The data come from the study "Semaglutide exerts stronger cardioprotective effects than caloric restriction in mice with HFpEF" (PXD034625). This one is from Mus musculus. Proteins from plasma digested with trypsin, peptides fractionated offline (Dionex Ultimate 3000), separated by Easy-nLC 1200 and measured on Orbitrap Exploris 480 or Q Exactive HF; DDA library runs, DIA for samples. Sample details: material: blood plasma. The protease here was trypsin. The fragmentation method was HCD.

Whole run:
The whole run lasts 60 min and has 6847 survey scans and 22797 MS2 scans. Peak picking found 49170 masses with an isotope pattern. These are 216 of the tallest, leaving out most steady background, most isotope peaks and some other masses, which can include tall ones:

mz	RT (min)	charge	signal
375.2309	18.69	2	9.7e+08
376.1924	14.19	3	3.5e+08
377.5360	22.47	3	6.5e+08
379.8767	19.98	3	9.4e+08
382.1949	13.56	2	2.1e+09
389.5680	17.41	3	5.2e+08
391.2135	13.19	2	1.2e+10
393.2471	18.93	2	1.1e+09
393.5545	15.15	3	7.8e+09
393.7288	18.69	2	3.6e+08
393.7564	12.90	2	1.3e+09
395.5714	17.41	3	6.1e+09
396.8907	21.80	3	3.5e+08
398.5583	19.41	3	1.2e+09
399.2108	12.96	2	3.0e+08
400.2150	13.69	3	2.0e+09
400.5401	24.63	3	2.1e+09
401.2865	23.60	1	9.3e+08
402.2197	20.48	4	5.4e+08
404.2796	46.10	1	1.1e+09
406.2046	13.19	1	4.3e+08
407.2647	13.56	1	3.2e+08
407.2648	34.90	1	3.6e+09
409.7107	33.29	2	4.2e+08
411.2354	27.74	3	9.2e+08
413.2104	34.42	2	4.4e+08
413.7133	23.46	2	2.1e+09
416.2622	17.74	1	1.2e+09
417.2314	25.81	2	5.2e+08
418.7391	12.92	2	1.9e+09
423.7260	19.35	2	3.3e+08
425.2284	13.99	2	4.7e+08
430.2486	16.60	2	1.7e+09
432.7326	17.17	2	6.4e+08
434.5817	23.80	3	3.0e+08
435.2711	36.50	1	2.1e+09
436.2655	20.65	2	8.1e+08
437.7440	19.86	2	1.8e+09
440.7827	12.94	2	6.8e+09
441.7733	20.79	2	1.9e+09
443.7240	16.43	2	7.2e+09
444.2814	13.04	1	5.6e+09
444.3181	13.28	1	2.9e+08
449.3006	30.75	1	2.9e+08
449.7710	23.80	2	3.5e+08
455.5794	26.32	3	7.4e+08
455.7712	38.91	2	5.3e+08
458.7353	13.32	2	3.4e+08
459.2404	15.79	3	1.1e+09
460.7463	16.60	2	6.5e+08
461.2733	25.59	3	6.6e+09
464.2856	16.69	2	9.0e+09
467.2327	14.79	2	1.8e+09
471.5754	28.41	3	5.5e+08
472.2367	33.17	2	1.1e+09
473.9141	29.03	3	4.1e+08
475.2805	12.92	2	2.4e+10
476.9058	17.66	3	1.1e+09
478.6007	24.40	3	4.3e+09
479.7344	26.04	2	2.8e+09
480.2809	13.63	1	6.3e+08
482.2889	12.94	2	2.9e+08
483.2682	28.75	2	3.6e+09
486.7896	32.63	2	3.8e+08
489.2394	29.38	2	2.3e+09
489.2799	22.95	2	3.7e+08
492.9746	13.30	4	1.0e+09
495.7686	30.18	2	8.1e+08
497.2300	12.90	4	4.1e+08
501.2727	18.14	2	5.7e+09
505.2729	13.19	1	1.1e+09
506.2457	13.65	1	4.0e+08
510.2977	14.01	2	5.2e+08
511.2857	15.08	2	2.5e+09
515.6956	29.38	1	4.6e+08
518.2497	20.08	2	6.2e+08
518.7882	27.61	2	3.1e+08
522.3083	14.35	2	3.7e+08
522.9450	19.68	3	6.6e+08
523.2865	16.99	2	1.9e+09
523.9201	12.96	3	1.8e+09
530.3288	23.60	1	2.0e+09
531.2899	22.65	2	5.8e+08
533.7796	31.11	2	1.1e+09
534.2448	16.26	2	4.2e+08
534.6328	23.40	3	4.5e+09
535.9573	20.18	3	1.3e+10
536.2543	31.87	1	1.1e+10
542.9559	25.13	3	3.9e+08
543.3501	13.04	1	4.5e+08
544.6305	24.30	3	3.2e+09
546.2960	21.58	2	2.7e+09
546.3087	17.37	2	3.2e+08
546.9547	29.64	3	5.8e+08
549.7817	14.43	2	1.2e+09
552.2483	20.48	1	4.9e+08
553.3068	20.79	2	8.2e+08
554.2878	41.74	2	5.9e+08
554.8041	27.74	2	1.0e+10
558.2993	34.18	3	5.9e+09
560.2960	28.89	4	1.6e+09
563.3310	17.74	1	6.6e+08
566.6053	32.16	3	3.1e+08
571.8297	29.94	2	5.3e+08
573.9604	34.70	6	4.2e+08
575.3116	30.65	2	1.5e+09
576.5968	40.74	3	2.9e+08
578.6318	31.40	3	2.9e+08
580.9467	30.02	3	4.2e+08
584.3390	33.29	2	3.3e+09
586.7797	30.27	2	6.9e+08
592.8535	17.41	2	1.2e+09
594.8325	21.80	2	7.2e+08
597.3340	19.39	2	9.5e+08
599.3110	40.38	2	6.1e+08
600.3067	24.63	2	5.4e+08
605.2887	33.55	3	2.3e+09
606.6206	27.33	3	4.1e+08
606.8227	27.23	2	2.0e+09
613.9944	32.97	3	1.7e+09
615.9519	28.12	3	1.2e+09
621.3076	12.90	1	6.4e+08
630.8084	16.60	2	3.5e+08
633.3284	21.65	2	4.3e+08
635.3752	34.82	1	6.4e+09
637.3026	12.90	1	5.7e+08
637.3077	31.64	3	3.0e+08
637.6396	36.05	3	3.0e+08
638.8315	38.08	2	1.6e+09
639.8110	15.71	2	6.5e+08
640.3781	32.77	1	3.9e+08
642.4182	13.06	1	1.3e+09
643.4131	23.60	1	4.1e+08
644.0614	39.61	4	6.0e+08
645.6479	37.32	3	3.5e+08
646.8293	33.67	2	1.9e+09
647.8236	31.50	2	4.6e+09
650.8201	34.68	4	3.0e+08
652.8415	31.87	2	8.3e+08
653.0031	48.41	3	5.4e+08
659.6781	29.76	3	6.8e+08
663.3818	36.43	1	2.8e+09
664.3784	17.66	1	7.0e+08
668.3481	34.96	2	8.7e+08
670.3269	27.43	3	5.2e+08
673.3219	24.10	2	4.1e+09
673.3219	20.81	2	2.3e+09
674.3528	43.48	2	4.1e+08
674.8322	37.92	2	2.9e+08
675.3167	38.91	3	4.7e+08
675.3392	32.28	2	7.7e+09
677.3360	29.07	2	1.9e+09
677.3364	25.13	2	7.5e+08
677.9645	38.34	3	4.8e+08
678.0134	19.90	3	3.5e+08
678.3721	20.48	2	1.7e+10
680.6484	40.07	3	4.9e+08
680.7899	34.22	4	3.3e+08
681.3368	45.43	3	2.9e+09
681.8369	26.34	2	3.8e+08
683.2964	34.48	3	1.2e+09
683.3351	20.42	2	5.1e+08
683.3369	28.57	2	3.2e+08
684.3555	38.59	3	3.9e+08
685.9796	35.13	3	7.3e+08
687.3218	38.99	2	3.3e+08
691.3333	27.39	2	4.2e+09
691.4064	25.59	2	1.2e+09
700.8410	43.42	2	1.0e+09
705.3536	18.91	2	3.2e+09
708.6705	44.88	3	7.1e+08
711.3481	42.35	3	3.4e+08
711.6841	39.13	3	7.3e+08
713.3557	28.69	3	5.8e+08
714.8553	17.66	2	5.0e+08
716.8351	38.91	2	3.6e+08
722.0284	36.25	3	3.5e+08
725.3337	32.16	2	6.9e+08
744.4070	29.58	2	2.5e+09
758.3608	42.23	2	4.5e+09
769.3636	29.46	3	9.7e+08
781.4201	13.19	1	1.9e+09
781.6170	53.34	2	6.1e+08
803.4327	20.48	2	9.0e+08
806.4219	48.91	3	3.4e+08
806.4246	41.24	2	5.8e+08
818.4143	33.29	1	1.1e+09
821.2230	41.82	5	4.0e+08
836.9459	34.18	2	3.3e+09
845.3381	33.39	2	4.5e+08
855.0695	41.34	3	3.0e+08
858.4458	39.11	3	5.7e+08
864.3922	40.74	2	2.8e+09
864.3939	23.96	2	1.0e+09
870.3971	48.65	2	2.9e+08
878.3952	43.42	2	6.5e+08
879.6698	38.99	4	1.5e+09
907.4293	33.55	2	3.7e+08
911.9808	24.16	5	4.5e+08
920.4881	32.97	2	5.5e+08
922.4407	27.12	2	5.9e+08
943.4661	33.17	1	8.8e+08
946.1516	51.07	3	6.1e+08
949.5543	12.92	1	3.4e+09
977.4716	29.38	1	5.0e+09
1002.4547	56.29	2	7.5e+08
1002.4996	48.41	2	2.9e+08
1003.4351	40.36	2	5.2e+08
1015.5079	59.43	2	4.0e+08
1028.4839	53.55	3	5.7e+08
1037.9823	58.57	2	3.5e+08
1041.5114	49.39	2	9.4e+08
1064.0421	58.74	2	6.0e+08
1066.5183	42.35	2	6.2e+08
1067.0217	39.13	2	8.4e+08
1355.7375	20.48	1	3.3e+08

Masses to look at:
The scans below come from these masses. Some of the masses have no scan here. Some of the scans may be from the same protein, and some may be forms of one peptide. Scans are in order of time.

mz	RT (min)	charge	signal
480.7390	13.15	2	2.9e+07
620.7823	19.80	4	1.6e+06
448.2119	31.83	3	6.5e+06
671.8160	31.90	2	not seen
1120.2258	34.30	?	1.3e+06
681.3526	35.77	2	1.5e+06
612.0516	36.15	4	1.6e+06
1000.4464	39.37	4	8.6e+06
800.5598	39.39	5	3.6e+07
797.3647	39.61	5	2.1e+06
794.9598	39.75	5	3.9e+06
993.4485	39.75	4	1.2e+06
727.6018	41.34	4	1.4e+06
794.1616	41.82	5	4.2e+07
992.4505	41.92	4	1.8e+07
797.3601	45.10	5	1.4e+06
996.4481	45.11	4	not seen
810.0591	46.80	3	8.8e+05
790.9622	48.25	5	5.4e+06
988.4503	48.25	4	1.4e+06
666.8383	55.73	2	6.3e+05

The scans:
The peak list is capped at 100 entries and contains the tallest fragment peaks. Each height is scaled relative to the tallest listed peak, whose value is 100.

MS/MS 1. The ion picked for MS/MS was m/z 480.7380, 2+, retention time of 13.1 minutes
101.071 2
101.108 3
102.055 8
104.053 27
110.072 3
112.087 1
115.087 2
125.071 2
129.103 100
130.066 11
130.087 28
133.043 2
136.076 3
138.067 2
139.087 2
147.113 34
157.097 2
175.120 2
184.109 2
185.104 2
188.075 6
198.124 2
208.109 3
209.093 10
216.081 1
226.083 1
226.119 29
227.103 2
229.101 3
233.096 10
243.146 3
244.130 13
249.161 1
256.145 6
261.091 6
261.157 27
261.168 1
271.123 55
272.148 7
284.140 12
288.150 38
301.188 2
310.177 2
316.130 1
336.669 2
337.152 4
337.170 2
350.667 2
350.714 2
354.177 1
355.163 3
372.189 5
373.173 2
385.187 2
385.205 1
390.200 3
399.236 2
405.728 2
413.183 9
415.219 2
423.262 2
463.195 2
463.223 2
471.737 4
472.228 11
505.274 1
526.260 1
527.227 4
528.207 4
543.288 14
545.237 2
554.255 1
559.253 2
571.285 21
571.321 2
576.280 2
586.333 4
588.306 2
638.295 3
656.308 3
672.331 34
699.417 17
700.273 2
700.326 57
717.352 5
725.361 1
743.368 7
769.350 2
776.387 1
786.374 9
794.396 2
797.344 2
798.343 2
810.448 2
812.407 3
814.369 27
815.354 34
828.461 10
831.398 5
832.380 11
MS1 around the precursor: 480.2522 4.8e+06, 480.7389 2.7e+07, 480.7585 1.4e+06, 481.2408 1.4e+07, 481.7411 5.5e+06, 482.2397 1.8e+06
Fragment ions:
  147.11 y1
  261.16 y2
  390.20 y3
  576.28 y4
  337.17 y5(2+)
  415.22 y6(2+)
  288.15 b2
  385.21 b3
  571.29 b4
  700.33 b5
  350.67 b5(2+)
  814.37 b6
  129.10 y1-18
  130.09 y1-17
  243.15 y2-18
  244.13 y2-17
  372.19 y3-18
  373.17 y3-17
  559.25 y4-17
  656.31 y5-17
  812.41 y6-17
  271.12 b2-17
  554.26 b4-17
  797.34 b6-17
  543.29 a4
  672.33 a5
  786.37 a6
  471.74 precursor-18(2+)
  472.23 precursor-17(2+)
  256.15 internal-PW-28
  284.14 internal-PW
  316.13 internal-WE
  413.18 internal-PWE
  527.23 internal-PWEN
  101.11 imm(K)
  102.06 imm(E)
  104.05 imm(M)
  112.09 imm(R-17)
Suggested sequence: MRPWENK (high)
Source protein: Kininogen-1 (Kng1, O08677)

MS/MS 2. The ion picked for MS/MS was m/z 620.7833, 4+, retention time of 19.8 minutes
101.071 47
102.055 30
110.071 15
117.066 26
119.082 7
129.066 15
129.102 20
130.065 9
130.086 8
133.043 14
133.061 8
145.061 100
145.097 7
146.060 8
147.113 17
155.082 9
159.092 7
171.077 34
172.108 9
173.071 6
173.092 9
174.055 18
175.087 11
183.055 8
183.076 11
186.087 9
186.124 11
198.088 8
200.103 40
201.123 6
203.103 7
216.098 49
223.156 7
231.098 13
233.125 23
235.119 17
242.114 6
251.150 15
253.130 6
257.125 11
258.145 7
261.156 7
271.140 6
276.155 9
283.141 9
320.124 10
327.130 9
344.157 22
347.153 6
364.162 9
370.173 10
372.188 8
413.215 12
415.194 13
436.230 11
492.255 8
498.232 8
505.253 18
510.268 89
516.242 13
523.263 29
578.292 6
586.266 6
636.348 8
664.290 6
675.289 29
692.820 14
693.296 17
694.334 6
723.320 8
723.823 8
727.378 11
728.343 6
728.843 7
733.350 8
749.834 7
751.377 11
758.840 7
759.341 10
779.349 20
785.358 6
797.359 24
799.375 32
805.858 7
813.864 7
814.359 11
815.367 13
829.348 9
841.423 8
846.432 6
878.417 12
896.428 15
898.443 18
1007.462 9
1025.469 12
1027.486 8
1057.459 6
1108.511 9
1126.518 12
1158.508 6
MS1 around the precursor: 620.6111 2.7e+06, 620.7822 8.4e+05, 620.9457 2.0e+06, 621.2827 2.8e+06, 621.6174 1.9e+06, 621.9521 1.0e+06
Fragment ions:
  147.11 y1
  261.16 y2
  586.27 y8(2+)
  692.82 y10(2+)
  728.34 y11(2+)
  785.36 y12(2+)
  251.15 b2
  436.23 b4
  523.26 b5
  636.35 b6
  751.38 b7
  129.10 y1-18
  130.09 y1-17
  372.19 y3-18
  344.16 y5-18(2+)
  505.25 b5-18
  253.13 b5-18(2+)
  1158.51 b19-18(2+)
  223.16 a2
  101.07 imm(Q)
  102.06 imm(E)
  110.07 imm(H)
  133.04 imm(C(cam))
  159.09 imm(W)
  728.84 y11(2+) iso1
Suggested sequence: HLGQSLDC(cam)NANVYM(ox)RPW(diox)ENK (medium)
Source protein: Kininogen-1 (Kng1, O08677), if the peptide is right

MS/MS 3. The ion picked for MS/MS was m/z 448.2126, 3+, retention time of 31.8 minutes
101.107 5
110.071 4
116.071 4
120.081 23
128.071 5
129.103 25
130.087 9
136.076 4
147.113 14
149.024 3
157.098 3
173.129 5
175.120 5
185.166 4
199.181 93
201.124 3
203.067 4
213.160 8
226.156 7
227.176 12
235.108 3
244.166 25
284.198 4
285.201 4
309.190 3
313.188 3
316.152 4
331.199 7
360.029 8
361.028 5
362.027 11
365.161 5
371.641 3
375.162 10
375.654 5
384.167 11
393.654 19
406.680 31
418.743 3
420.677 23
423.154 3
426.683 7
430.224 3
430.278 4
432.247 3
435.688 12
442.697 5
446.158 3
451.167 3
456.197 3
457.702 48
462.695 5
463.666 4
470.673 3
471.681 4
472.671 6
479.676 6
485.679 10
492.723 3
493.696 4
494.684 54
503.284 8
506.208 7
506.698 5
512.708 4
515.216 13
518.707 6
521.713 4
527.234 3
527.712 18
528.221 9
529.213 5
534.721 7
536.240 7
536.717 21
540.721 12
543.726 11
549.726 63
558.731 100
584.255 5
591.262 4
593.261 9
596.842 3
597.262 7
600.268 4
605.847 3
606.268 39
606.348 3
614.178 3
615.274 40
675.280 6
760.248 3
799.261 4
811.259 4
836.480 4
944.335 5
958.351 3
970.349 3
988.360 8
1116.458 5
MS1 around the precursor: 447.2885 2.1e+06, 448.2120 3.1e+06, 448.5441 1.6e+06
Fragment ions:
  147.11 y1
  244.17 y2
  331.20 y3
  432.25 y4
  503.28 y5
  384.17 y7(2+)
  457.70 y8(2+)
  515.22 y9(2+)
  1116.46 y10
  558.73 y10(2+)
  615.27 y11(2+)
  227.18 b2
  129.10 y1-18
  130.09 y1-17
  226.16 y2-18
  313.19 y3-18
  157.10 y3-18(2+)
  375.16 y7-18(2+)
  375.65 y7-17(2+)
  506.21 y9-18(2+)
  506.70 y9-17(2+)
  549.73 y10-18(2+)
  606.27 y11-18(2+)
  199.18 a2
  173.13 internal-IS-28
  201.12 internal-IS
  203.07 internal-SD
  316.15 internal-ISD
  101.11 imm(K)
  120.08 imm(F)
Suggested sequence: LISDFPEATSPK with a calcium ion in place of two protons (+37.947 Da) (unlocalised) (fairly high)
Source protein: Kininogen-1 (Kng1, O08677)

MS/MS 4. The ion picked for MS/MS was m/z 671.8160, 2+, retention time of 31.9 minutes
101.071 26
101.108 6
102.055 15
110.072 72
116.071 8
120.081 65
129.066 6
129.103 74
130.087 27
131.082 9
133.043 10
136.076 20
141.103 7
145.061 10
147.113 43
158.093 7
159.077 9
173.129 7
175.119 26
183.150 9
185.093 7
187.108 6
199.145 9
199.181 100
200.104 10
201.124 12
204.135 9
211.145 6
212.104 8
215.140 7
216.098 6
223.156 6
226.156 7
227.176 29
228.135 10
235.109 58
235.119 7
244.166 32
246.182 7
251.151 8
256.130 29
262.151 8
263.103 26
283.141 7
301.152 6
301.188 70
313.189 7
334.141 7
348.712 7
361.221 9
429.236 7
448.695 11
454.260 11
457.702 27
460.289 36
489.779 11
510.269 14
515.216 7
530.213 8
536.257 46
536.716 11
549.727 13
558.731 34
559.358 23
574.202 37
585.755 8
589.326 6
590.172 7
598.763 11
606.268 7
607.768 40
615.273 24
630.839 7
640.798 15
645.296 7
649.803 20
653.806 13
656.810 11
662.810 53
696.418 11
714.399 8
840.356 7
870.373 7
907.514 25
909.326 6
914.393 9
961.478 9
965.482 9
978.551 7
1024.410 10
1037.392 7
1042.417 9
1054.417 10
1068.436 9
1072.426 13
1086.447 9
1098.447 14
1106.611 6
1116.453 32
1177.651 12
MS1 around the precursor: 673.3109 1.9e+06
Same neutral mass as scan 3, at another charge and at about the same time. The peaks in common include scan 3's b2, y1, y2, y8(2+), y9(2+), y10, y10(2+) and y11(2+).
Fragment ions:
  147.11 y1
  244.17 y2
  914.39 y8
  457.70 y8(2+)
  515.22 y9(2+)
  1116.45 y10
  558.73 y10(2+)
  615.27 y11(2+)
  227.18 b2
  429.24 b4
  840.36 b7
  129.10 y1-18
  130.09 y1-17
  226.16 y2-18
  313.19 y3-18
  448.70 y8-18(2+)
  1098.45 y10-18
  549.73 y10-18(2+)
  606.27 y11-18(2+)
  199.18 a2
  662.81 precursor-18(2+)
  101.11 imm(K)
  120.08 imm(F)
Suggested sequence: LISDFPEATSPK with a calcium ion in place of two protons (+37.947 Da); the site is not settled (fairly high)
Source protein: Kininogen-1 (Kng1, O08677)

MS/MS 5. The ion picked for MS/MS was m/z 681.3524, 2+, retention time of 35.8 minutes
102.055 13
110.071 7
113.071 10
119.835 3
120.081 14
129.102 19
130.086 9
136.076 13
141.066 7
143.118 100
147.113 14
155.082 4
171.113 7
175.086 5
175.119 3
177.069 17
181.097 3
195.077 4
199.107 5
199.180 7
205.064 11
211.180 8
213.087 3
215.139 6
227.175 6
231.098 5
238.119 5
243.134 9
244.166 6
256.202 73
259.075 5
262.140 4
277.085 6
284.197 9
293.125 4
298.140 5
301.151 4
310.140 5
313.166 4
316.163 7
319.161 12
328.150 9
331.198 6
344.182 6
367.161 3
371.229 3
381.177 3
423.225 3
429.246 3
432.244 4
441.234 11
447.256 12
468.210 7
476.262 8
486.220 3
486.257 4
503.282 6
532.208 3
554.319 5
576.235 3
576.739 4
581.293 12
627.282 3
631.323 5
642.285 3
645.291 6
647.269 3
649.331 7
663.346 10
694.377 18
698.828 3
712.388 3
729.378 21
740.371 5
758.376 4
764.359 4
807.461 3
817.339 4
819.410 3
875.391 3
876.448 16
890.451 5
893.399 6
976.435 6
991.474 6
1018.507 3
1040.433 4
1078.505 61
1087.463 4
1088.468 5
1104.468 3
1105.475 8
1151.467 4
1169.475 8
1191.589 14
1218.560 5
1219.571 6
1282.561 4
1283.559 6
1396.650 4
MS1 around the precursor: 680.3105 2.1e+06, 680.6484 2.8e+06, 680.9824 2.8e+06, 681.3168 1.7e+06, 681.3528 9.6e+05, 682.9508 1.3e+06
Compared with scan 3, this peptide measures about 19.07 Da heavier. The peaks in common include scan 3's y1, y2, y3, y4 and y5.
Fragment ions:
  147.11 y1
  244.17 y2
  331.20 y3
  432.24 y4
  503.28 y5
  729.38 y7
  876.45 y8
  991.47 y9
  1078.51 y10
  1191.59 y11
  171.11 b1
  284.20 b2
  371.23 b3
  486.26 b4
  129.10 y1-18
  130.09 y1-17
  143.12 a1
  256.20 a2
  298.14 internal-PEA
  486.22 internal-PEATS
  102.06 imm(E)
  120.08 imm(F)
Suggested sequence: (cam)-LISDFPEATSPK (fairly high)
Source protein: Kininogen-1 (Kng1, O08677)

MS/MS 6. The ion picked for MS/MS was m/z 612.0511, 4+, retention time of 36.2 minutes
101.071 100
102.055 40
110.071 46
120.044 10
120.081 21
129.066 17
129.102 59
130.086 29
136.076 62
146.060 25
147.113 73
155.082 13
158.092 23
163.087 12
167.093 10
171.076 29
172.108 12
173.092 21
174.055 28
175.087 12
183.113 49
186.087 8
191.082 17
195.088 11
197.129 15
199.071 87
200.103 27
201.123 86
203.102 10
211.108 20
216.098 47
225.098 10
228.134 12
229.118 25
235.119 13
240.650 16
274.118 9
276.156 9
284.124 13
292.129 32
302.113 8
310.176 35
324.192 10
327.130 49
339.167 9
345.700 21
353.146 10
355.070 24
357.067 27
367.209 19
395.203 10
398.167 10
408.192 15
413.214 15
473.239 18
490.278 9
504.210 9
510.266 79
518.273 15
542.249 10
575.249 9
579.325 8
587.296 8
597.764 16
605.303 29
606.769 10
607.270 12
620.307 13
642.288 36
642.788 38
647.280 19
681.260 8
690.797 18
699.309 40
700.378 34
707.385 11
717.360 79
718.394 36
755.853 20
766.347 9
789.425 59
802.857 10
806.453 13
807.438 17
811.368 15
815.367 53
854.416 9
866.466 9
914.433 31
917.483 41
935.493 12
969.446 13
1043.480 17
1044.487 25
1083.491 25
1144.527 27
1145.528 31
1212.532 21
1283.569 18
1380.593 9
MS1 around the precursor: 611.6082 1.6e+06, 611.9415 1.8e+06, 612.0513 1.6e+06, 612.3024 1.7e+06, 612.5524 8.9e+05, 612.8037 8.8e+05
Fragment ions:
  147.11 y1
  310.18 y2
  473.24 y3
  620.31 y4
  717.36 y5
  854.42 y6
  969.45 y7
  1083.49 y8
  542.25 y8(2+)
  1212.53 y9
  606.77 y9(2+)
  1283.57 y10
  642.29 y10(2+)
  699.31 y11(2+)
  755.85 y12(2+)
  229.12 b2
  807.44 b8
  935.49 b9
  129.10 y1-18
  130.09 y1-17
  597.76 y9-18(2+)
  1380.59 y11-17
  690.80 y11-17(2+)
  811.37 y13-17(2+)
  211.11 b2-18
  324.19 b3-18
  518.27 b5-18
  605.30 b6-18
  718.39 b7-18
  789.43 b8-18
  917.48 b9-18
  102.06 a1
  201.12 a2
  158.09 internal-NA-28
  167.09 internal-GH-28
  172.11 internal-AQ-28
  186.09 internal-NA
  195.09 internal-GH
  200.10 internal-AQ
  225.10 internal-HS
  228.13 internal-LN
  235.12 internal-HP
  395.20 internal-LGHS
  408.19 internal-PFY
  101.07 imm(Q)
  110.07 imm(H)
  120.08 imm(F)
  136.08 imm(Y)
  607.27 y9(2+) iso1
  642.79 y10(2+) iso1
Suggested sequence: EVLGHSIAQLNAENDHPFYYK (high)
Source protein: Kininogen-1 (Kng1, O08677)

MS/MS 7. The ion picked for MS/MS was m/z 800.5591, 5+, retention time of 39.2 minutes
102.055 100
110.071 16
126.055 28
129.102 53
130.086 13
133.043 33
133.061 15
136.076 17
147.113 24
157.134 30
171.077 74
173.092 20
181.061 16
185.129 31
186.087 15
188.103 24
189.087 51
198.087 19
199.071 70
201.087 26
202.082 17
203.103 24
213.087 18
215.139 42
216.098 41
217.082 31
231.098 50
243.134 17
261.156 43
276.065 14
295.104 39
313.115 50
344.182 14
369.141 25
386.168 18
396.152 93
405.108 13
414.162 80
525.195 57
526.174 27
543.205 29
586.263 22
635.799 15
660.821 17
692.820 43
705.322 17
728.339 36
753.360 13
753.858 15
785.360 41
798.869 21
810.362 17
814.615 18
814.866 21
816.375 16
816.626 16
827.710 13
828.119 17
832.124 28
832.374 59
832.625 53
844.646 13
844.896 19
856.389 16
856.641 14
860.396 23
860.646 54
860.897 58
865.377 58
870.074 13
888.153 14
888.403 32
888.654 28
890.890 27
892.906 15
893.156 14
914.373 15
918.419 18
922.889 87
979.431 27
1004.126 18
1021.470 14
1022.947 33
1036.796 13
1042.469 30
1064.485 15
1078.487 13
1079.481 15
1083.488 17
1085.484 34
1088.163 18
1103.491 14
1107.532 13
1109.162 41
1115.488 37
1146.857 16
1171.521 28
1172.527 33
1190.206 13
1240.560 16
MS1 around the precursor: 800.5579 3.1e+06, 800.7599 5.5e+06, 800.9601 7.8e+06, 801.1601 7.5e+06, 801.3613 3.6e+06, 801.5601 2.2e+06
Fragment ions:
  147.11 y1
  261.16 y2
  705.32 y5
  1171.52 y8
  586.26 y8(2+)
  635.80 y9(2+)
  692.82 y10(2+)
  728.34 y11(2+)
  785.36 y12(2+)
  865.38 y13(2+)
  922.89 y14(2+)
  979.43 y15(2+)
  1022.95 y16(2+)
  1115.49 y18(2+)
  1240.56 y20(2+)
  870.07 y21(3+)
  1004.13 y24(3+)
  1042.47 y25(3+)
  1085.48 y26(3+)
  1109.16 y27(3+)
  1146.86 y28(3+)
  217.08 b2
  1021.47 b18(2+)
  129.10 y1-18
  130.09 y1-17
  660.82 y10-64(2+)
  753.36 y12-64(2+)
  890.89 y14-64(2+)
  914.37 y14-17(2+)
  1083.49 y18-64(2+)
  199.07 b2-18
  313.12 b3-18
  414.16 b4-18
  543.21 b5-18
  102.06 a1
  189.09 a2
  157.13 internal-LA-28
  173.09 internal-AE-28
  185.13 internal-LA
  186.09 internal-GQ
  188.10 internal-NT-28
  198.09 internal-NT-18
  201.09 internal-AE
  202.08 internal-SN
  203.10 internal-TE-28
  213.09 internal-TE-18
  215.14 internal-EL-28
  216.10 internal-NT
  231.10 internal-TE
  243.13 internal-EL
  276.07 internal-DC(cam)
  344.18 internal-TEL
  405.11 internal-EDC(cam)
  110.07 imm(H)
  133.04 imm(C(cam))
  136.08 imm(Y)
  753.86 y12-64(2+) iso1
  1172.53 y8 iso1
Suggested sequence: ESNTELAEDC(cam)EIKHLGQSLDC(cam)NANVYM(ox)RPW(diox)ENK (fairly high)
Source protein: Kininogen-1 (Kng1, O08677)

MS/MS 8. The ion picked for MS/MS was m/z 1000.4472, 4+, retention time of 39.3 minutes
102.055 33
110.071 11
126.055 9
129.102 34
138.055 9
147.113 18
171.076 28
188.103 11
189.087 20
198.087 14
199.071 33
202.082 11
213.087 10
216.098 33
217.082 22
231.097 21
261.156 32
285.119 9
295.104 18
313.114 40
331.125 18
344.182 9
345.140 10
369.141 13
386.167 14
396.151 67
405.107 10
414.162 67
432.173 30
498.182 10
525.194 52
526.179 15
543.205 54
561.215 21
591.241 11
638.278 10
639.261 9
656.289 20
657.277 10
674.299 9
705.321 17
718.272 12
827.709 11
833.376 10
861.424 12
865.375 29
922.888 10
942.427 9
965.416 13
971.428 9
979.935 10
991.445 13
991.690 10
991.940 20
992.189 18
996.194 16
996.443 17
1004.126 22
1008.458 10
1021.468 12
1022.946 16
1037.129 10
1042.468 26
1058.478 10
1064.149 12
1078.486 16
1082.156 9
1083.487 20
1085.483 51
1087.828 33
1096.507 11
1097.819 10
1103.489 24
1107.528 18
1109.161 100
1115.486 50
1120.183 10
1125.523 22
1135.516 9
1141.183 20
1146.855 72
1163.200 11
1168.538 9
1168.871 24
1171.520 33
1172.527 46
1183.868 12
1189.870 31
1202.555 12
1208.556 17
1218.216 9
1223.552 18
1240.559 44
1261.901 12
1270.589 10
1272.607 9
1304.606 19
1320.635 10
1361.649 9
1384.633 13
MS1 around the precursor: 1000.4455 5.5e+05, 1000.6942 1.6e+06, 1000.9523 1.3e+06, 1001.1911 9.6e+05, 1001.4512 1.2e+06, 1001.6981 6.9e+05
Same neutral mass as scan 7, in a different charge state and at about the same time. Recurring here: scan 7's y16(2+), y18(2+), y20(2+), y24(3+), y25(3+), y26(3+), y27(3+) and y28(3+).
Fragment ions:
  147.11 y1
  261.16 y2
  705.32 y5
  861.42 y6
  1008.46 y7
  1171.52 y8
  1270.59 y9
  1384.63 y10
  865.38 y13(2+)
  922.89 y14(2+)
  1022.95 y16(2+)
  1115.49 y18(2+)
  1240.56 y20(2+)
  1304.61 y21(2+)
  1004.13 y24(3+)
  1042.47 y25(3+)
  1085.48 y26(3+)
  1109.16 y27(3+)
  1146.86 y28(3+)
  1189.87 y29(3+)
  1223.55 y30(3+)
  217.08 b2
  331.13 b3
  432.17 b4
  561.22 b5
  674.30 b6
  1021.47 b18(2+)
  1135.52 b20(2+)
  129.10 y1-18
  591.24 y4-17
  1107.53 y8-64
  1320.64 y10-64
  833.38 y13-64(2+)
  1083.49 y18-64(2+)
  1208.56 y20-64(2+)
  1272.61 y21-64(2+)
  199.07 b2-18
  313.11 b3-18
  414.16 b4-18
  543.21 b5-18
  656.29 b6-18
  657.28 b6-17
  102.06 a1
  189.09 a2
  996.19 precursor-17(4+)
  188.10 internal-NT-28
  198.09 internal-NT-18
  202.08 internal-SN
  213.09 internal-TE-18
  216.10 internal-NT
  231.10 internal-TE
  344.18 internal-TEL
  345.14 internal-NTE
  405.11 internal-EDC(cam)
  110.07 imm(H)
  996.44 precursor-17(4+) iso1
  1172.53 y8 iso1
Suggested sequence: ESNTELAEDC(cam)EIKHLGQSLDC(cam)NANVYM(ox)RPW(diox)ENK (fairly high)
Source protein: Kininogen-1 (Kng1, O08677)

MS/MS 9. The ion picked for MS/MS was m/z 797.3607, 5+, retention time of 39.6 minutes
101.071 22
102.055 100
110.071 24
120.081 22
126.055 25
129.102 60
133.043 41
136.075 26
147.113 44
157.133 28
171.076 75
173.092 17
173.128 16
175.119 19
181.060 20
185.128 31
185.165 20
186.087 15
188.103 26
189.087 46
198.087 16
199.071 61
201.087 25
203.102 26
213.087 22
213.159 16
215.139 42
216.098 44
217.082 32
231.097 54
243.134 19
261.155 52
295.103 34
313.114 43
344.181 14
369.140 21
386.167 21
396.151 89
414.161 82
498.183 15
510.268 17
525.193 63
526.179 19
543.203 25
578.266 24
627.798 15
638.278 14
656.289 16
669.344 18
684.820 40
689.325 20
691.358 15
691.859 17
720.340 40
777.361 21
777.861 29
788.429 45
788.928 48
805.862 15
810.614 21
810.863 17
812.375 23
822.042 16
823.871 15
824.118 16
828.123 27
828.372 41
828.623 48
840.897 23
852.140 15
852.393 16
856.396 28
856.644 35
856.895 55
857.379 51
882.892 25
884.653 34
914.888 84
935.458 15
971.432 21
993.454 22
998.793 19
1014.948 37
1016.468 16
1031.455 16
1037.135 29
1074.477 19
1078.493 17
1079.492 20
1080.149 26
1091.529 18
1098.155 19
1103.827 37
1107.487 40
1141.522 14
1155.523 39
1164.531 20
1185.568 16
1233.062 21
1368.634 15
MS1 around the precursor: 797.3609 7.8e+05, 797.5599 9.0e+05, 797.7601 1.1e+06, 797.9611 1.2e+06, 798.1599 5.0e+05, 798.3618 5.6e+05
Relative to scan 7, this peptide measures about 15.99 Da lighter. Recurring here: that scan's b2, y1 and y2. Shifted by that mass, divided by the ion's charge: that scan's y5 to 689.33, y8 to 1155.52, y8(2+) to 578.27, y9(2+) to 627.80, y10(2+) to 684.82.
Fragment ions:
  147.11 y1
  261.16 y2
  689.33 y5
  1155.52 y8
  578.27 y8(2+)
  627.80 y9(2+)
  1368.63 y10
  684.82 y10(2+)
  720.34 y11(2+)
  777.36 y12(2+)
  857.38 y13(2+)
  914.89 y14(2+)
  971.43 y15(2+)
  1014.95 y16(2+)
  1107.49 y18(2+)
  822.04 y20(3+)
  998.79 y24(3+)
  1037.14 y25(3+)
  1080.15 y26(3+)
  1103.83 y27(3+)
  1141.52 y28(3+)
  217.08 b2
  129.10 y1-18
  1091.53 y8-64
  882.89 y14-64(2+)
  199.07 b2-18
  313.11 b3-18
  414.16 b4-18
  543.20 b5-18
  656.29 b6-18
  102.06 a1
  189.09 a2
  344.18 internal-TEL
  101.07 imm(Q)
  110.07 imm(H)
  133.04 imm(C(cam))
  136.08 imm(Y)
  777.86 y12(2+) iso1
Suggested sequence: ESNTELAEDC(cam)EIKHLGQSLDC(cam)NANVYM(ox)RPW(ox)ENK (low); or ESNTELAEDC(cam)EIKHLGQSLDC(cam)NANVYM(ox)RP(ox)WENK (very low)
Source protein: Kininogen-1 (Kng1, O08677), if the peptide is right

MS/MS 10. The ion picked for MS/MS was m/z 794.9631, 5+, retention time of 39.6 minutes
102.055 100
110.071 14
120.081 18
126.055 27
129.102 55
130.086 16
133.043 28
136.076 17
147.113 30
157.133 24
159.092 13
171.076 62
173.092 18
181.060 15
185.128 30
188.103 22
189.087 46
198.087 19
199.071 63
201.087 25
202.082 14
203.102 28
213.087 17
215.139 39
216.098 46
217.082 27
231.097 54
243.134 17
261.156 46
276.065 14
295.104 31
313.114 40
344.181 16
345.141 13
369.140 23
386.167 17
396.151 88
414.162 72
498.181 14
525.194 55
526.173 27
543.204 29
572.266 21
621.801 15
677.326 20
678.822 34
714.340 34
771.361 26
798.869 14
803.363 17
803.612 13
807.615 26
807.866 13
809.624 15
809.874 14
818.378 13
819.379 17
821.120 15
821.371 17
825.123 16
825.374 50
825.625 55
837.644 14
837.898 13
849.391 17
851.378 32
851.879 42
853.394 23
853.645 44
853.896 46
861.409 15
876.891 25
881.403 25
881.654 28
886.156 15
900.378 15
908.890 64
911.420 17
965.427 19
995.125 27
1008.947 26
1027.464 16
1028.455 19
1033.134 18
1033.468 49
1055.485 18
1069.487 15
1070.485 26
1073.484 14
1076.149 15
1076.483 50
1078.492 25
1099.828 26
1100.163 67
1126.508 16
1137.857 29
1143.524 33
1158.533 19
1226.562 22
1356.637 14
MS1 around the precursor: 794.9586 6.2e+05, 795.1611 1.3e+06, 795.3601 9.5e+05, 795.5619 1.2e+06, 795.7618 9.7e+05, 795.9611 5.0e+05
Relative to scan 7, this peptide measures about 27.98 Da lighter. The peaks in common include scan 7's b2, y1 and y2. Moved by the same mass, divided by the ion's charge: that scan's y5 to 677.33, y8 to 1143.52, y8(2+) to 572.27, y9(2+) to 621.80, y10(2+) to 678.82.
Fragment ions:
  147.11 y1
  261.16 y2
  677.33 y5
  1143.52 y8
  572.27 y8(2+)
  621.80 y9(2+)
  1356.64 y10
  678.82 y10(2+)
  714.34 y11(2+)
  771.36 y12(2+)
  851.38 y13(2+)
  908.89 y14(2+)
  965.43 y15(2+)
  1008.95 y16(2+)
  1226.56 y20(2+)
  1033.13 y25(3+)
  1076.15 y26(3+)
  1099.83 y27(3+)
  217.08 b2
  129.10 y1-18
  130.09 y1-17
  1126.51 y8-17
  819.38 y13-64(2+)
  900.38 y14-17(2+)
  199.07 b2-18
  313.11 b3-18
  414.16 b4-18
  543.20 b5-18
  876.89 b15-17(2+)
  1069.49 b19-17(2+)
  102.06 a1
  189.09 a2
  344.18 internal-TEL
  345.14 internal-NTE
  110.07 imm(H)
  133.04 imm(C(cam))
  136.08 imm(Y)
  159.09 imm(W)
  851.88 y13(2+) iso1
  1033.47 y25(3+) iso1
  1076.48 y26(3+) iso1
  1100.16 y27(3+) iso1
Suggested sequence: ESNTELAEDC(cam)EIKHLGQSLDC(cam)NANVYM(ox)RPW(kyn)ENK (fairly high)
Source protein: Kininogen-1 (Kng1, O08677)

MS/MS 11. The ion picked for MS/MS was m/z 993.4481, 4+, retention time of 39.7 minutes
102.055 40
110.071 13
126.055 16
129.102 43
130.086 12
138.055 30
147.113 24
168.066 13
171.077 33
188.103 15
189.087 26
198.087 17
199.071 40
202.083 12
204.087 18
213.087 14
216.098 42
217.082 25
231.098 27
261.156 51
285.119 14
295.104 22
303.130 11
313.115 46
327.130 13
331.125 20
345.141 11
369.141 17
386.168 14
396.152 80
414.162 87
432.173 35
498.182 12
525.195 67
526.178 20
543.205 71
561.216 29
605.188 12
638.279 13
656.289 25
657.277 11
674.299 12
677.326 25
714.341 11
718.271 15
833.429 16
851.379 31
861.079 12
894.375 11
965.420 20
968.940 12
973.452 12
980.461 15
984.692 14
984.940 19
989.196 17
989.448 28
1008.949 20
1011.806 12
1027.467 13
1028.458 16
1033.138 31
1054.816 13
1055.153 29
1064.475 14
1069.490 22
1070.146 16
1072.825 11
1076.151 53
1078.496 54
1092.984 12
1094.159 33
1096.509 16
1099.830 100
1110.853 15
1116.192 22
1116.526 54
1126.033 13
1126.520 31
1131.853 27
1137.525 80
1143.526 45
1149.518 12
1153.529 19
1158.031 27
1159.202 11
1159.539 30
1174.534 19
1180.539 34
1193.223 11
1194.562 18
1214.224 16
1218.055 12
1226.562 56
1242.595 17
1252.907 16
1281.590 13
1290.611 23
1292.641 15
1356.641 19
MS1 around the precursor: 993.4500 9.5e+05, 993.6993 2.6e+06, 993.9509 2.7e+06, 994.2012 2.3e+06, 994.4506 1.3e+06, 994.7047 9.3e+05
Same neutral mass as scan 10, at another charge and at about the same time. Recurring here: that scan's y10, y11(2+), y13(2+), y16(2+), y20(2+), y25(3+), y26(3+) and y27(3+).
Fragment ions:
  147.11 y1
  261.16 y2
  677.33 y5
  833.43 y6
  980.46 y7
  1143.53 y8
  1242.60 y9
  1356.64 y10
  714.34 y11(2+)
  851.38 y13(2+)
  1008.95 y16(2+)
  1158.03 y19(2+)
  1226.56 y20(2+)
  1290.61 y21(2+)
  1033.14 y25(3+)
  1076.15 y26(3+)
  1099.83 y27(3+)
  1137.53 y28(3+)
  1180.54 y29(3+)
  1214.22 y30(3+)
  217.08 b2
  331.13 b3
  432.17 b4
  561.22 b5
  674.30 b6
  129.10 y1-18
  130.09 y1-17
  1292.64 y10-64
  1064.48 y17-17(2+)
  1092.98 y18-17(2+)
  1126.03 y19-64(2+)
  1149.52 y19-17(2+)
  1194.56 y20-64(2+)
  1218.06 y20-17(2+)
  199.07 b2-18
  313.12 b3-18
  414.16 b4-18
  543.21 b5-18
  656.29 b6-18
  657.28 b6-17
  968.94 b17-18(2+)
  1069.49 b19-17(2+)
  102.06 a1
  189.09 a2
  303.13 a3
  989.20 precursor-17(4+)
  188.10 internal-NT-28
  198.09 internal-NT-18
  202.08 internal-SN
  213.09 internal-TE-18
  216.10 internal-NT
  231.10 internal-TE
  327.13 internal-NTE-18
  345.14 internal-NTE
  110.07 imm(H)
  989.45 precursor-17(4+) iso1
Suggested sequence: ESNTELAEDC(cam)EIKHLGQSLDC(cam)NANVYM(ox)RPW(kyn)ENK (fairly high)
Source protein: Kininogen-1 (Kng1, O08677)

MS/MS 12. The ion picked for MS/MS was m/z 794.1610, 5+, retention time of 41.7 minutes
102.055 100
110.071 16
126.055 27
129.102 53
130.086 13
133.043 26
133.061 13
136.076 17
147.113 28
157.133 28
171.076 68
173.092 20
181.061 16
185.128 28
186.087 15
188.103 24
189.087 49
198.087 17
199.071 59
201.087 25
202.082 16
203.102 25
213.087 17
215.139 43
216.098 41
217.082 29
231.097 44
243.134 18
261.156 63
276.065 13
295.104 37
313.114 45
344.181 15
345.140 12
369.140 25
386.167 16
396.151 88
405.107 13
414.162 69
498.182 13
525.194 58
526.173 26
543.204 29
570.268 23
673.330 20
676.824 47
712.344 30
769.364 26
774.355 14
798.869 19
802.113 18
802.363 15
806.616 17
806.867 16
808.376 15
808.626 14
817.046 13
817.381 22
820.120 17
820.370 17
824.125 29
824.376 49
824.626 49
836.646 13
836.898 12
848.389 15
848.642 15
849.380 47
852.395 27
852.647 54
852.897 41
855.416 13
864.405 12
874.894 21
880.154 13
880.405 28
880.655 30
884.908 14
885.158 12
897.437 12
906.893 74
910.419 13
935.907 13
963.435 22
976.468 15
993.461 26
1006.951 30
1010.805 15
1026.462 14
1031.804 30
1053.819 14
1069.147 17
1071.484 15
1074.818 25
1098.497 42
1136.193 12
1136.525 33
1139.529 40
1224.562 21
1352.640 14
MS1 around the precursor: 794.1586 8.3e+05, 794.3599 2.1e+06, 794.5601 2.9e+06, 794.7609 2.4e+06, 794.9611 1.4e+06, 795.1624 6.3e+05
Relative to scan 11, the neutral mass is about 3.99 Da lighter. Recurring here: that scan's b2, y1 and y2. Moved by the same mass, divided by the ion's charge: that scan's y5 to 673.33, y7 to 976.47, y8 to 1139.53, y10 to 1352.64, y11(2+) to 712.34.
Fragment ions:
  147.11 y1
  261.16 y2
  673.33 y5
  976.47 y7
  1139.53 y8
  570.27 y8(2+)
  1352.64 y10
  676.82 y10(2+)
  712.34 y11(2+)
  769.36 y12(2+)
  849.38 y13(2+)
  906.89 y14(2+)
  963.44 y15(2+)
  1006.95 y16(2+)
  1224.56 y20(2+)
  993.46 y24(3+)
  1031.80 y25(3+)
  1074.82 y26(3+)
  1098.50 y27(3+)
  1136.19 y28(3+)
  217.08 b2
  129.10 y1-18
  130.09 y1-17
  817.38 y13-64(2+)
  874.89 y14-64(2+)
  199.07 b2-18
  313.11 b3-18
  414.16 b4-18
  543.20 b5-18
  102.06 a1
  189.09 a2
  344.18 internal-TEL
  345.14 internal-NTE
  405.11 internal-EDC(cam)
  110.07 imm(H)
  133.04 imm(C(cam))
  136.08 imm(Y)
  1136.53 y28(3+) iso1
Suggested sequence: ESNTELAEDC(cam)EIKHLGQSLDC(cam)NANVYM(ox)RPWENK (high)
Source protein: Kininogen-1 (Kng1, O08677)

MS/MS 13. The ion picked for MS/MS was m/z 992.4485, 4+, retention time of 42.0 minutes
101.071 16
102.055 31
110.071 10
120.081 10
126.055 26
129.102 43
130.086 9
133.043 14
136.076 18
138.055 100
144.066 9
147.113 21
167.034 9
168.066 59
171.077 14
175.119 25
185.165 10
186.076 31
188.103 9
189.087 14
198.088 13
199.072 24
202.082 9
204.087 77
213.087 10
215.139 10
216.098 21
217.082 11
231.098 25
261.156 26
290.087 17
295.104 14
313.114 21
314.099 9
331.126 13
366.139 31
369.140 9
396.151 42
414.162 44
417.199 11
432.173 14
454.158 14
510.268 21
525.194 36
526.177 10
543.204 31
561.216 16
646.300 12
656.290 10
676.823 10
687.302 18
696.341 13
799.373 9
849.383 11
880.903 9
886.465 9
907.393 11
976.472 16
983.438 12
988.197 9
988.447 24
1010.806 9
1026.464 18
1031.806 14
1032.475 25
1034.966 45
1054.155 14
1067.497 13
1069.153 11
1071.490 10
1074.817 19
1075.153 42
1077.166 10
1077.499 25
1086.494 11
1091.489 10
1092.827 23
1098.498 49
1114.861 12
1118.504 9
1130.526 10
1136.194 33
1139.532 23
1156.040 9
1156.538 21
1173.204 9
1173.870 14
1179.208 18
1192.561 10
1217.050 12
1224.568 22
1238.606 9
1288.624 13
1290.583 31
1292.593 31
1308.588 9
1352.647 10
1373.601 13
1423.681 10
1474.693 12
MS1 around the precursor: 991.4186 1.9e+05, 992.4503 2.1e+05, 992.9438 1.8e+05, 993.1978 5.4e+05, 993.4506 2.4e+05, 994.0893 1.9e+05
Same neutral mass as scan 12, in a different charge state and at about the same time. The peaks in common include scan 12's y10, y10(2+), y13(2+), y20(2+), y25(3+), y26(3+), y27(3+) and y28(3+).
Fragment ions:
  147.11 y1
  261.16 y2
  976.47 y7
  1139.53 y8
  1238.61 y9
  1352.65 y10
  676.82 y10(2+)
  1423.68 y11
  849.38 y13(2+)
  1156.04 y19(2+)
  1224.57 y20(2+)
  1288.62 y21(2+)
  1031.81 y25(3+)
  1074.82 y26(3+)
  1098.50 y27(3+)
  1136.19 y28(3+)
  1179.21 y29(3+)
  217.08 b2
  331.13 b3
  432.17 b4
  561.22 b5
  129.10 y1-18
  130.09 y1-17
  1192.56 y20-64(2+)
  199.07 b2-18
  313.11 b3-18
  314.10 b3-17
  414.16 b4-18
  543.20 b5-18
  656.29 b6-18
  102.06 a1
  189.09 a2
  988.20 precursor-17(4+)
  101.07 imm(Q)
  110.07 imm(H)
  133.04 imm(C(cam))
  136.08 imm(Y)
  988.45 precursor-17(4+) iso1
  1075.15 y26(3+) iso1
  1156.54 y19(2+) iso1
Suggested sequence: ESNTELAEDC(cam)EIKHLGQSLDC(cam)NANVYM(ox)RPWENK (high)
Source protein: Kininogen-1 (Kng1, O08677)

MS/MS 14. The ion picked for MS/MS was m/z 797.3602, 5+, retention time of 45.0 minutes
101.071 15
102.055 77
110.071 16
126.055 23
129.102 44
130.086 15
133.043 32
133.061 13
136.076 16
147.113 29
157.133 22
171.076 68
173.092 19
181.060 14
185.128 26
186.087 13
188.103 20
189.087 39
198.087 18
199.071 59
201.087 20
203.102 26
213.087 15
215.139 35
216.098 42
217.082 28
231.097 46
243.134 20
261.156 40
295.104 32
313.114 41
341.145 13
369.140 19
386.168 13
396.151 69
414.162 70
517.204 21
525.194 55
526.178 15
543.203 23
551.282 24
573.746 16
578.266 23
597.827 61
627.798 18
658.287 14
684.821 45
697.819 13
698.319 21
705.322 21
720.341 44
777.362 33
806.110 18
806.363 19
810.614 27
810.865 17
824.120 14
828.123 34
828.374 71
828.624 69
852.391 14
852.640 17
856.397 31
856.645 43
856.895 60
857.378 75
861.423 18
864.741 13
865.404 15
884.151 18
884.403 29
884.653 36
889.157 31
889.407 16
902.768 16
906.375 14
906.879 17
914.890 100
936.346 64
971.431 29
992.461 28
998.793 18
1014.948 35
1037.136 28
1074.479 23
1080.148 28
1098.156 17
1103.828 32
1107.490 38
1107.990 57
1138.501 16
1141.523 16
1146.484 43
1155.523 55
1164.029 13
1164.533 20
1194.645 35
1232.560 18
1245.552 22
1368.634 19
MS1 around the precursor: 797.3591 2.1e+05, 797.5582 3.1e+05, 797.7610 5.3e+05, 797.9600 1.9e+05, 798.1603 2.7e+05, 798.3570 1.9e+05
Compared with scan 7, this peptide measures about 15.99 Da lighter. Recurring here: that scan's b2, y1, y2 and y5. Shifted by that mass, divided by the ion's charge: that scan's y8 to 1155.52, y8(2+) to 578.27, y9(2+) to 627.80, y10(2+) to 684.82, y11(2+) to 720.34.
Fragment ions:
  147.11 y1
  261.16 y2
  705.32 y5
  861.42 y6
  992.46 y7
  1155.52 y8
  578.27 y8(2+)
  627.80 y9(2+)
  1368.63 y10
  684.82 y10(2+)
  720.34 y11(2+)
  777.36 y12(2+)
  857.38 y13(2+)
  914.89 y14(2+)
  971.43 y15(2+)
  1014.95 y16(2+)
  1107.49 y18(2+)
  1164.03 y19(2+)
  1232.56 y20(2+)
  864.74 y21(3+)
  998.79 y24(3+)
  1037.14 y25(3+)
  1080.15 y26(3+)
  1103.83 y27(3+)
  1141.52 y28(3+)
  217.08 b2
  129.10 y1-18
  130.09 y1-17
  1138.50 y8-17
  906.38 y14-17(2+)
  199.07 b2-18
  313.11 b3-18
  414.16 b4-18
  543.20 b5-18
  102.06 a1
  189.09 a2
  157.13 internal-LA-28
  173.09 internal-AE-28
  185.13 internal-LA
  186.09 internal-GQ
  188.10 internal-NT-28
  198.09 internal-NT-18
  201.09 internal-AE
  203.10 internal-TE-28
  213.09 internal-TE-18
  215.14 internal-EL-28
  216.10 internal-NT
  231.10 internal-TE
  243.13 internal-EL
  101.07 imm(Q)
  110.07 imm(H)
  133.04 imm(C(cam))
  136.08 imm(Y)
  906.88 y14-17(2+) iso1
  1107.99 y18(2+) iso1
  1164.53 y19(2+) iso1
Suggested sequence: ESNTELAEDC(cam)EIKHLGQSLDC(cam)NANVYMRPW(diox)ENK (fairly high)
Source protein: Kininogen-1 (Kng1, O08677)

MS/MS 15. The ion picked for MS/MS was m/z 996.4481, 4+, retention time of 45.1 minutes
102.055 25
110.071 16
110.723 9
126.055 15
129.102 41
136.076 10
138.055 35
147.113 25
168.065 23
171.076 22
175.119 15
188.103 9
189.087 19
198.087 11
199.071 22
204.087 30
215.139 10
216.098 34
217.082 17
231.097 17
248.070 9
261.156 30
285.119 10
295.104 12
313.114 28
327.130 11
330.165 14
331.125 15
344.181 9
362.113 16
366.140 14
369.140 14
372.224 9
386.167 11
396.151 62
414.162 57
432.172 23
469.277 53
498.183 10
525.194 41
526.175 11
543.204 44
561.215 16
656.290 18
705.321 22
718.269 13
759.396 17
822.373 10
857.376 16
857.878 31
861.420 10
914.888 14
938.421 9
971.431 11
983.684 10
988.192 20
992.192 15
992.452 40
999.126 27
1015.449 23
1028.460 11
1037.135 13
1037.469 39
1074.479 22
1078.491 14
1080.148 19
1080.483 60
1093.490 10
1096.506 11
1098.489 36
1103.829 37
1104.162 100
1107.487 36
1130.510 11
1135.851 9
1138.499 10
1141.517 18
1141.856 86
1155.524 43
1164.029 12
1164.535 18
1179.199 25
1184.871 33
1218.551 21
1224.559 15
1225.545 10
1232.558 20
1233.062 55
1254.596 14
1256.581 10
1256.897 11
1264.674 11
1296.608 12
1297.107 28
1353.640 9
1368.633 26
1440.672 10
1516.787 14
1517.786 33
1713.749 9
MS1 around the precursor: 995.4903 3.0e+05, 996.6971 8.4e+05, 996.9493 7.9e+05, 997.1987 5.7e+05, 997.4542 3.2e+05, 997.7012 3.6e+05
Same neutral mass as scan 14, in a different charge state and at about the same time. Shared peaks include scan 14's y15(2+), y18(2+), y19(2+), y20(2+), y25(3+), y26(3+), y27(3+) and y28(3+).
Fragment ions:
  147.11 y1
  261.16 y2
  705.32 y5
  861.42 y6
  992.45 y7
  1155.52 y8
  1254.60 y9
  1368.63 y10
  1713.75 y13
  857.38 y13(2+)
  914.89 y14(2+)
  971.43 y15(2+)
  1107.49 y18(2+)
  1164.03 y19(2+)
  1232.56 y20(2+)
  1296.61 y21(2+)
  1037.14 y25(3+)
  1080.15 y26(3+)
  1103.83 y27(3+)
  1141.52 y28(3+)
  217.08 b2
  331.13 b3
  432.17 b4
  561.22 b5
  1093.49 b28(3+)
  129.10 y1-18
  1138.50 y8-17
  1098.49 y18-18(2+)
  199.07 b2-18
  313.11 b3-18
  414.16 b4-18
  543.20 b5-18
  656.29 b6-18
  102.06 a1
  189.09 a2
  992.19 precursor-17(4+)
  344.18 internal-TEL
  110.07 imm(H)
  136.08 imm(Y)
  857.88 y13(2+) iso1
  1037.47 y25(3+) iso1
  1080.48 y26(3+) iso1
  1104.16 y27(3+) iso1
  1164.54 y19(2+) iso1
  1233.06 y20(2+) iso1
  1297.11 y21(2+) iso1
Suggested sequence: ESNTELAEDC(cam)EIKHLGQSLDC(cam)NANVYMRPW(diox)ENK (fairly high)
Source protein: Kininogen-1 (Kng1, O08677)

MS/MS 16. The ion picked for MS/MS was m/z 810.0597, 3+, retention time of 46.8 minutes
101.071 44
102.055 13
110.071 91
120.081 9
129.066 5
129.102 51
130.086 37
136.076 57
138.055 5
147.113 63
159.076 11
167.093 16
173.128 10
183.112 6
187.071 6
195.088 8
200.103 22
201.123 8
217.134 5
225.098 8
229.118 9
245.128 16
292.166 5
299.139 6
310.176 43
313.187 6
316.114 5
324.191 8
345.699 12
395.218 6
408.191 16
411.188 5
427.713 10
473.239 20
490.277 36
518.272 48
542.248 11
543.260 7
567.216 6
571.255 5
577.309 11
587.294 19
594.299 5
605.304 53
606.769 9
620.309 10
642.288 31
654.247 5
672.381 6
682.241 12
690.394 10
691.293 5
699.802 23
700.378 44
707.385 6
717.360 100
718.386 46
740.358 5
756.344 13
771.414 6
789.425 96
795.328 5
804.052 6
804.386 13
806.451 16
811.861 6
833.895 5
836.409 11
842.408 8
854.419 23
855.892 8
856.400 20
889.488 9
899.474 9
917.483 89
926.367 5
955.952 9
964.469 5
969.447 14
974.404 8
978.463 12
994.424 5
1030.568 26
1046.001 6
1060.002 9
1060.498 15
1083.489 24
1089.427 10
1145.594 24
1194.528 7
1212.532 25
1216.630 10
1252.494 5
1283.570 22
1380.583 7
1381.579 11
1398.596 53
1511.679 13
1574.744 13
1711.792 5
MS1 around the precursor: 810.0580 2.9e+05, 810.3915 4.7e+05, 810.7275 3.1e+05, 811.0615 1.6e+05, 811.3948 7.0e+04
Relative to scan 6, the neutral mass is about 17.02 Da lighter. Shared peaks include that scan's y6, y7, y8, y8(2+), y9, y9(2+), y10 and y10(2+).
Fragment ions:
  147.11 y1
  310.18 y2
  473.24 y3
  620.31 y4
  717.36 y5
  854.42 y6
  427.71 y6(2+)
  969.45 y7
  1083.49 y8
  542.25 y8(2+)
  1212.53 y9
  606.77 y9(2+)
  1283.57 y10
  642.29 y10(2+)
  1380.58 y11
  229.12 b2
  1145.59 b11
  1216.63 b12
  1574.74 b15
  1711.79 b16
  856.40 b16(2+)
  978.46 b18(2+)
  1060.00 b19(2+)
  129.10 y1-18
  130.09 y1-17
  292.17 y2-18
  1194.53 y9-18
  324.19 b3-18
  518.27 b5-18
  605.30 b6-18
  718.39 b7-18
  789.43 b8-18
  395.22 b8-18(2+)
  917.48 b9-18
  1030.57 b10-18
  102.06 a1
  201.12 a2
  804.05 precursor-18(3+)
  804.39 precursor-17(3+)
  167.09 internal-GH-28
  195.09 internal-GH
  200.10 internal-AQ
  217.13 internal-PF-28
  225.10 internal-HS
  245.13 internal-PF
  313.19 internal-IAQ
  408.19 internal-PFY
  411.19 internal-LN(-nh3)AE
  571.26 internal-PFYY
  101.07 imm(Q)
  110.07 imm(H)
  120.08 imm(F)
  136.08 imm(Y)
  1060.50 b19(2+) iso1
Suggested sequence: EVLGHSIAQLN(-nh3)AENDHPFYYK (medium)
Source protein: Kininogen-1 (Kng1, O08677), if the peptide is right

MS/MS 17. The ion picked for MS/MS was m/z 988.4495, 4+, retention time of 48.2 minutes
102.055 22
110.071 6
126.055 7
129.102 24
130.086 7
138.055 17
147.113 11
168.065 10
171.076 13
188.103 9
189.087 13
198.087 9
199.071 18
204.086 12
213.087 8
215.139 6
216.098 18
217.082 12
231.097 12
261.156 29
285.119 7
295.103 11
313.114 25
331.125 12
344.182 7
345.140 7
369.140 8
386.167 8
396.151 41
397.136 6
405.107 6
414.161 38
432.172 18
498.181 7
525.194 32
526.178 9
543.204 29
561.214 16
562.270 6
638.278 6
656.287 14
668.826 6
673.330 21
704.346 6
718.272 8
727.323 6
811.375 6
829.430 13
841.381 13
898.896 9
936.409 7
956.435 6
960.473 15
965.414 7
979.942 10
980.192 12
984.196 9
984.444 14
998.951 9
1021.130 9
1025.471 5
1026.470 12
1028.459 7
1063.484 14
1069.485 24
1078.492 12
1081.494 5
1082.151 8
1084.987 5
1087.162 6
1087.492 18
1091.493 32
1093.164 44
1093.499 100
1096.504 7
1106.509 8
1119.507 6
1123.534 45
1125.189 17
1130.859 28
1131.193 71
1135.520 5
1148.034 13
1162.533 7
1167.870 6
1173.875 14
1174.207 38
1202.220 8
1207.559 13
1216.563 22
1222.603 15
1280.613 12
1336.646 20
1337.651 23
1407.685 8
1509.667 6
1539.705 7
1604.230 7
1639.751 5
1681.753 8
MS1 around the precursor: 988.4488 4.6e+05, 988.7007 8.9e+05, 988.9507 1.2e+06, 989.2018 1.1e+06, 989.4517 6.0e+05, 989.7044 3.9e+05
Against scan 13, this peptide measures about 16.00 Da lighter. Recurring here: that scan's b2, b3, b4, b5, y1 and y2. Moved by the same mass, divided by the ion's charge: that scan's y7 to 960.47, y8 to 1123.53, y9 to 1222.60, y10 to 1336.65, y10(2+) to 668.83.
Fragment ions:
  147.11 y1
  261.16 y2
  673.33 y5
  829.43 y6
  960.47 y7
  1123.53 y8
  562.27 y8(2+)
  1222.60 y9
  1336.65 y10
  668.83 y10(2+)
  1407.69 y11
  704.35 y11(2+)
  1681.75 y13
  841.38 y13(2+)
  898.90 y14(2+)
  998.95 y16(2+)
  1091.49 y18(2+)
  1148.03 y19(2+)
  1216.56 y20(2+)
  811.38 y20(3+)
  1280.61 y21(2+)
  1026.47 y25(3+)
  1069.49 y26(3+)
  1093.16 y27(3+)
  1130.86 y28(3+)
  1173.88 y29(3+)
  1207.56 y30(3+)
  217.08 b2
  331.13 b3
  432.17 b4
  561.21 b5
  1135.52 b20(2+)
  129.10 y1-18
  130.09 y1-17
  1106.51 y8-17
  199.07 b2-18
  313.11 b3-18
  414.16 b4-18
  543.20 b5-18
  656.29 b6-18
  727.32 b7-18
  102.06 a1
  189.09 a2
  984.20 precursor-17(4+)
  188.10 internal-NT-28
  198.09 internal-NT-18
  213.09 internal-TE-18
  216.10 internal-NT
  231.10 internal-TE
  344.18 internal-TEL
  345.14 internal-NTE
  405.11 internal-EDC(cam)
  110.07 imm(H)
  984.44 precursor-17(4+) iso1
  1093.50 y27(3+) iso1
  1131.19 y28(3+) iso1
  1174.21 y29(3+) iso1
  1337.65 y10 iso1
Suggested sequence: ESNTELAEDC(cam)EIKHLGQSLDC(cam)NANVYMRPWENK (high)
Source protein: Kininogen-1 (Kng1, O08677)

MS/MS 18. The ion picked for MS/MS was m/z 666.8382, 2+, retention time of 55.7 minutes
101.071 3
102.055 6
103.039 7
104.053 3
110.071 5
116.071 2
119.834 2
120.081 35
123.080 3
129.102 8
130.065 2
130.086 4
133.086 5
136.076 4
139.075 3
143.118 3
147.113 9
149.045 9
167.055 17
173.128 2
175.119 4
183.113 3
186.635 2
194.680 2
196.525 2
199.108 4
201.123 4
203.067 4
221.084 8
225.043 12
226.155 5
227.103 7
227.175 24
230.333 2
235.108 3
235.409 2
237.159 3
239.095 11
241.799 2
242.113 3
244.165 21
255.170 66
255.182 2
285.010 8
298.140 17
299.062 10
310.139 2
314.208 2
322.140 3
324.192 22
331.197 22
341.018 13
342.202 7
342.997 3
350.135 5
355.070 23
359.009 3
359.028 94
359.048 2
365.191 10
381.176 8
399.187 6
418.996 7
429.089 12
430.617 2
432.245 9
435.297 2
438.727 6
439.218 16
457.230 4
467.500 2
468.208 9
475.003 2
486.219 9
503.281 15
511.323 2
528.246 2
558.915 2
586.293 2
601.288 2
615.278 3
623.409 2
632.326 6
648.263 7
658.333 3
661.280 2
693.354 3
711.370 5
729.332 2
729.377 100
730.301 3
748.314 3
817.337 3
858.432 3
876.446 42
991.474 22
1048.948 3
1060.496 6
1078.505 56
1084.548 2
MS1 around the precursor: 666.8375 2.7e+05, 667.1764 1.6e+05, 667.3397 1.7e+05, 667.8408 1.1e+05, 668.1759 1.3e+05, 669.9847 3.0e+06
Against scan 5, this peptide measures about 29.03 Da lighter. The peaks in common include that scan's y2, y3, y4, y5, y7, y8, y9 and y10. Shifted by that mass: that scan's b2 to 255.17, b3 to 342.20, b4 to 457.23.
Fragment ions:
  147.11 y1
  244.17 y2
  331.20 y3
  432.25 y4
  503.28 y5
  632.33 y6
  729.38 y7
  365.19 y7(2+)
  876.45 y8
  438.73 y8(2+)
  991.47 y9
  1078.51 y10
  255.17 b2
  342.20 b3
  457.23 b4
  129.10 y1-18
  130.09 y1-17
  226.16 y2-18
  711.37 y7-18
  858.43 y8-18
  1060.50 y10-18
  237.16 b2-18
  324.19 b3-18
  439.22 b4-18
  586.29 b5-18
  227.18 a2
  314.21 a3
  173.13 internal-IS-28
  183.11 internal-IS-18
  199.11 internal-PE-28
  201.12 internal-IS
  203.07 internal-SD
  227.10 internal-PE
  298.14 internal-PEA
  350.14 internal-SDF
  399.19 internal-PEAT
  486.22 internal-PEATS
  102.06 imm(E)
  120.08 imm(F)
Suggested sequence: (fo)-LISDFPEATSPK (medium)
Source protein: Kininogen-1 (Kng1, O08677), if the peptide is right

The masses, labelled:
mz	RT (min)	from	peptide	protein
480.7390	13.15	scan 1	MRPWENK	Kng1
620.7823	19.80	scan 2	HLGQSLDC(cam)NANVYM(ox)RPW(diox)ENK (uncertain)	Kng1, if the peptide is right
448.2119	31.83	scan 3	LISDFPEATSPK plus a calcium ion in place of two protons (+37.947 Da), site not determined	Kng1
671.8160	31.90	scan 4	LISDFPEATSPK and a calcium ion in place of two protons (+37.947 Da), position not fixed by the fragments	Kng1
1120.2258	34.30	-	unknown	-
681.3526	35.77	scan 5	(cam)-LISDFPEATSPK	Kng1
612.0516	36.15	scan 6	EVLGHSIAQLNAENDHPFYYK	Kng1
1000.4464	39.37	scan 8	ESNTELAEDC(cam)EIKHLGQSLDC(cam)NANVYM(ox)RPW(diox)ENK	Kng1
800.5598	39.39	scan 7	ESNTELAEDC(cam)EIKHLGQSLDC(cam)NANVYM(ox)RPW(diox)ENK	Kng1
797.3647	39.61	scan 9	ESNTELAEDC(cam)EIKHLGQSLDC(cam)NANVYM(ox)RPW(ox)ENK (uncertain)	Kng1, if the peptide is right
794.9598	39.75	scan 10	ESNTELAEDC(cam)EIKHLGQSLDC(cam)NANVYM(ox)RPW(kyn)ENK	Kng1
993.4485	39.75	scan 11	ESNTELAEDC(cam)EIKHLGQSLDC(cam)NANVYM(ox)RPW(kyn)ENK	Kng1
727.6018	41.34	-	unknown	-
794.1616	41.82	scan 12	ESNTELAEDC(cam)EIKHLGQSLDC(cam)NANVYM(ox)RPWENK	Kng1
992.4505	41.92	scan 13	ESNTELAEDC(cam)EIKHLGQSLDC(cam)NANVYM(ox)RPWENK	Kng1
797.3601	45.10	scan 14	ESNTELAEDC(cam)EIKHLGQSLDC(cam)NANVYMRPW(diox)ENK	Kng1
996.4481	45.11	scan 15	ESNTELAEDC(cam)EIKHLGQSLDC(cam)NANVYMRPW(diox)ENK	Kng1
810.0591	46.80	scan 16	EVLGHSIAQLN(-nh3)AENDHPFYYK (uncertain)	Kng1, if the peptide is right
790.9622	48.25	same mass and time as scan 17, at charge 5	ESNTELAEDC(cam)EIKHLGQSLDC(cam)NANVYMRPWENK	Kng1
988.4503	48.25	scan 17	ESNTELAEDC(cam)EIKHLGQSLDC(cam)NANVYMRPWENK	Kng1
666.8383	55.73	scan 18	(fo)-LISDFPEATSPK (uncertain)	Kng1, if the peptide is right

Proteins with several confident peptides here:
- Scans 1, 3, 4, 5, 6, 7, 8, 10, 11, 12, 13, 14, 15 and 17: 4 peptides of Kininogen-1 (Kng1, O08677). These scans cover residues 279-299, 330-362 and 619-630 of its 661 residues. Scans 2, 9, 16 and 18 may belong here too.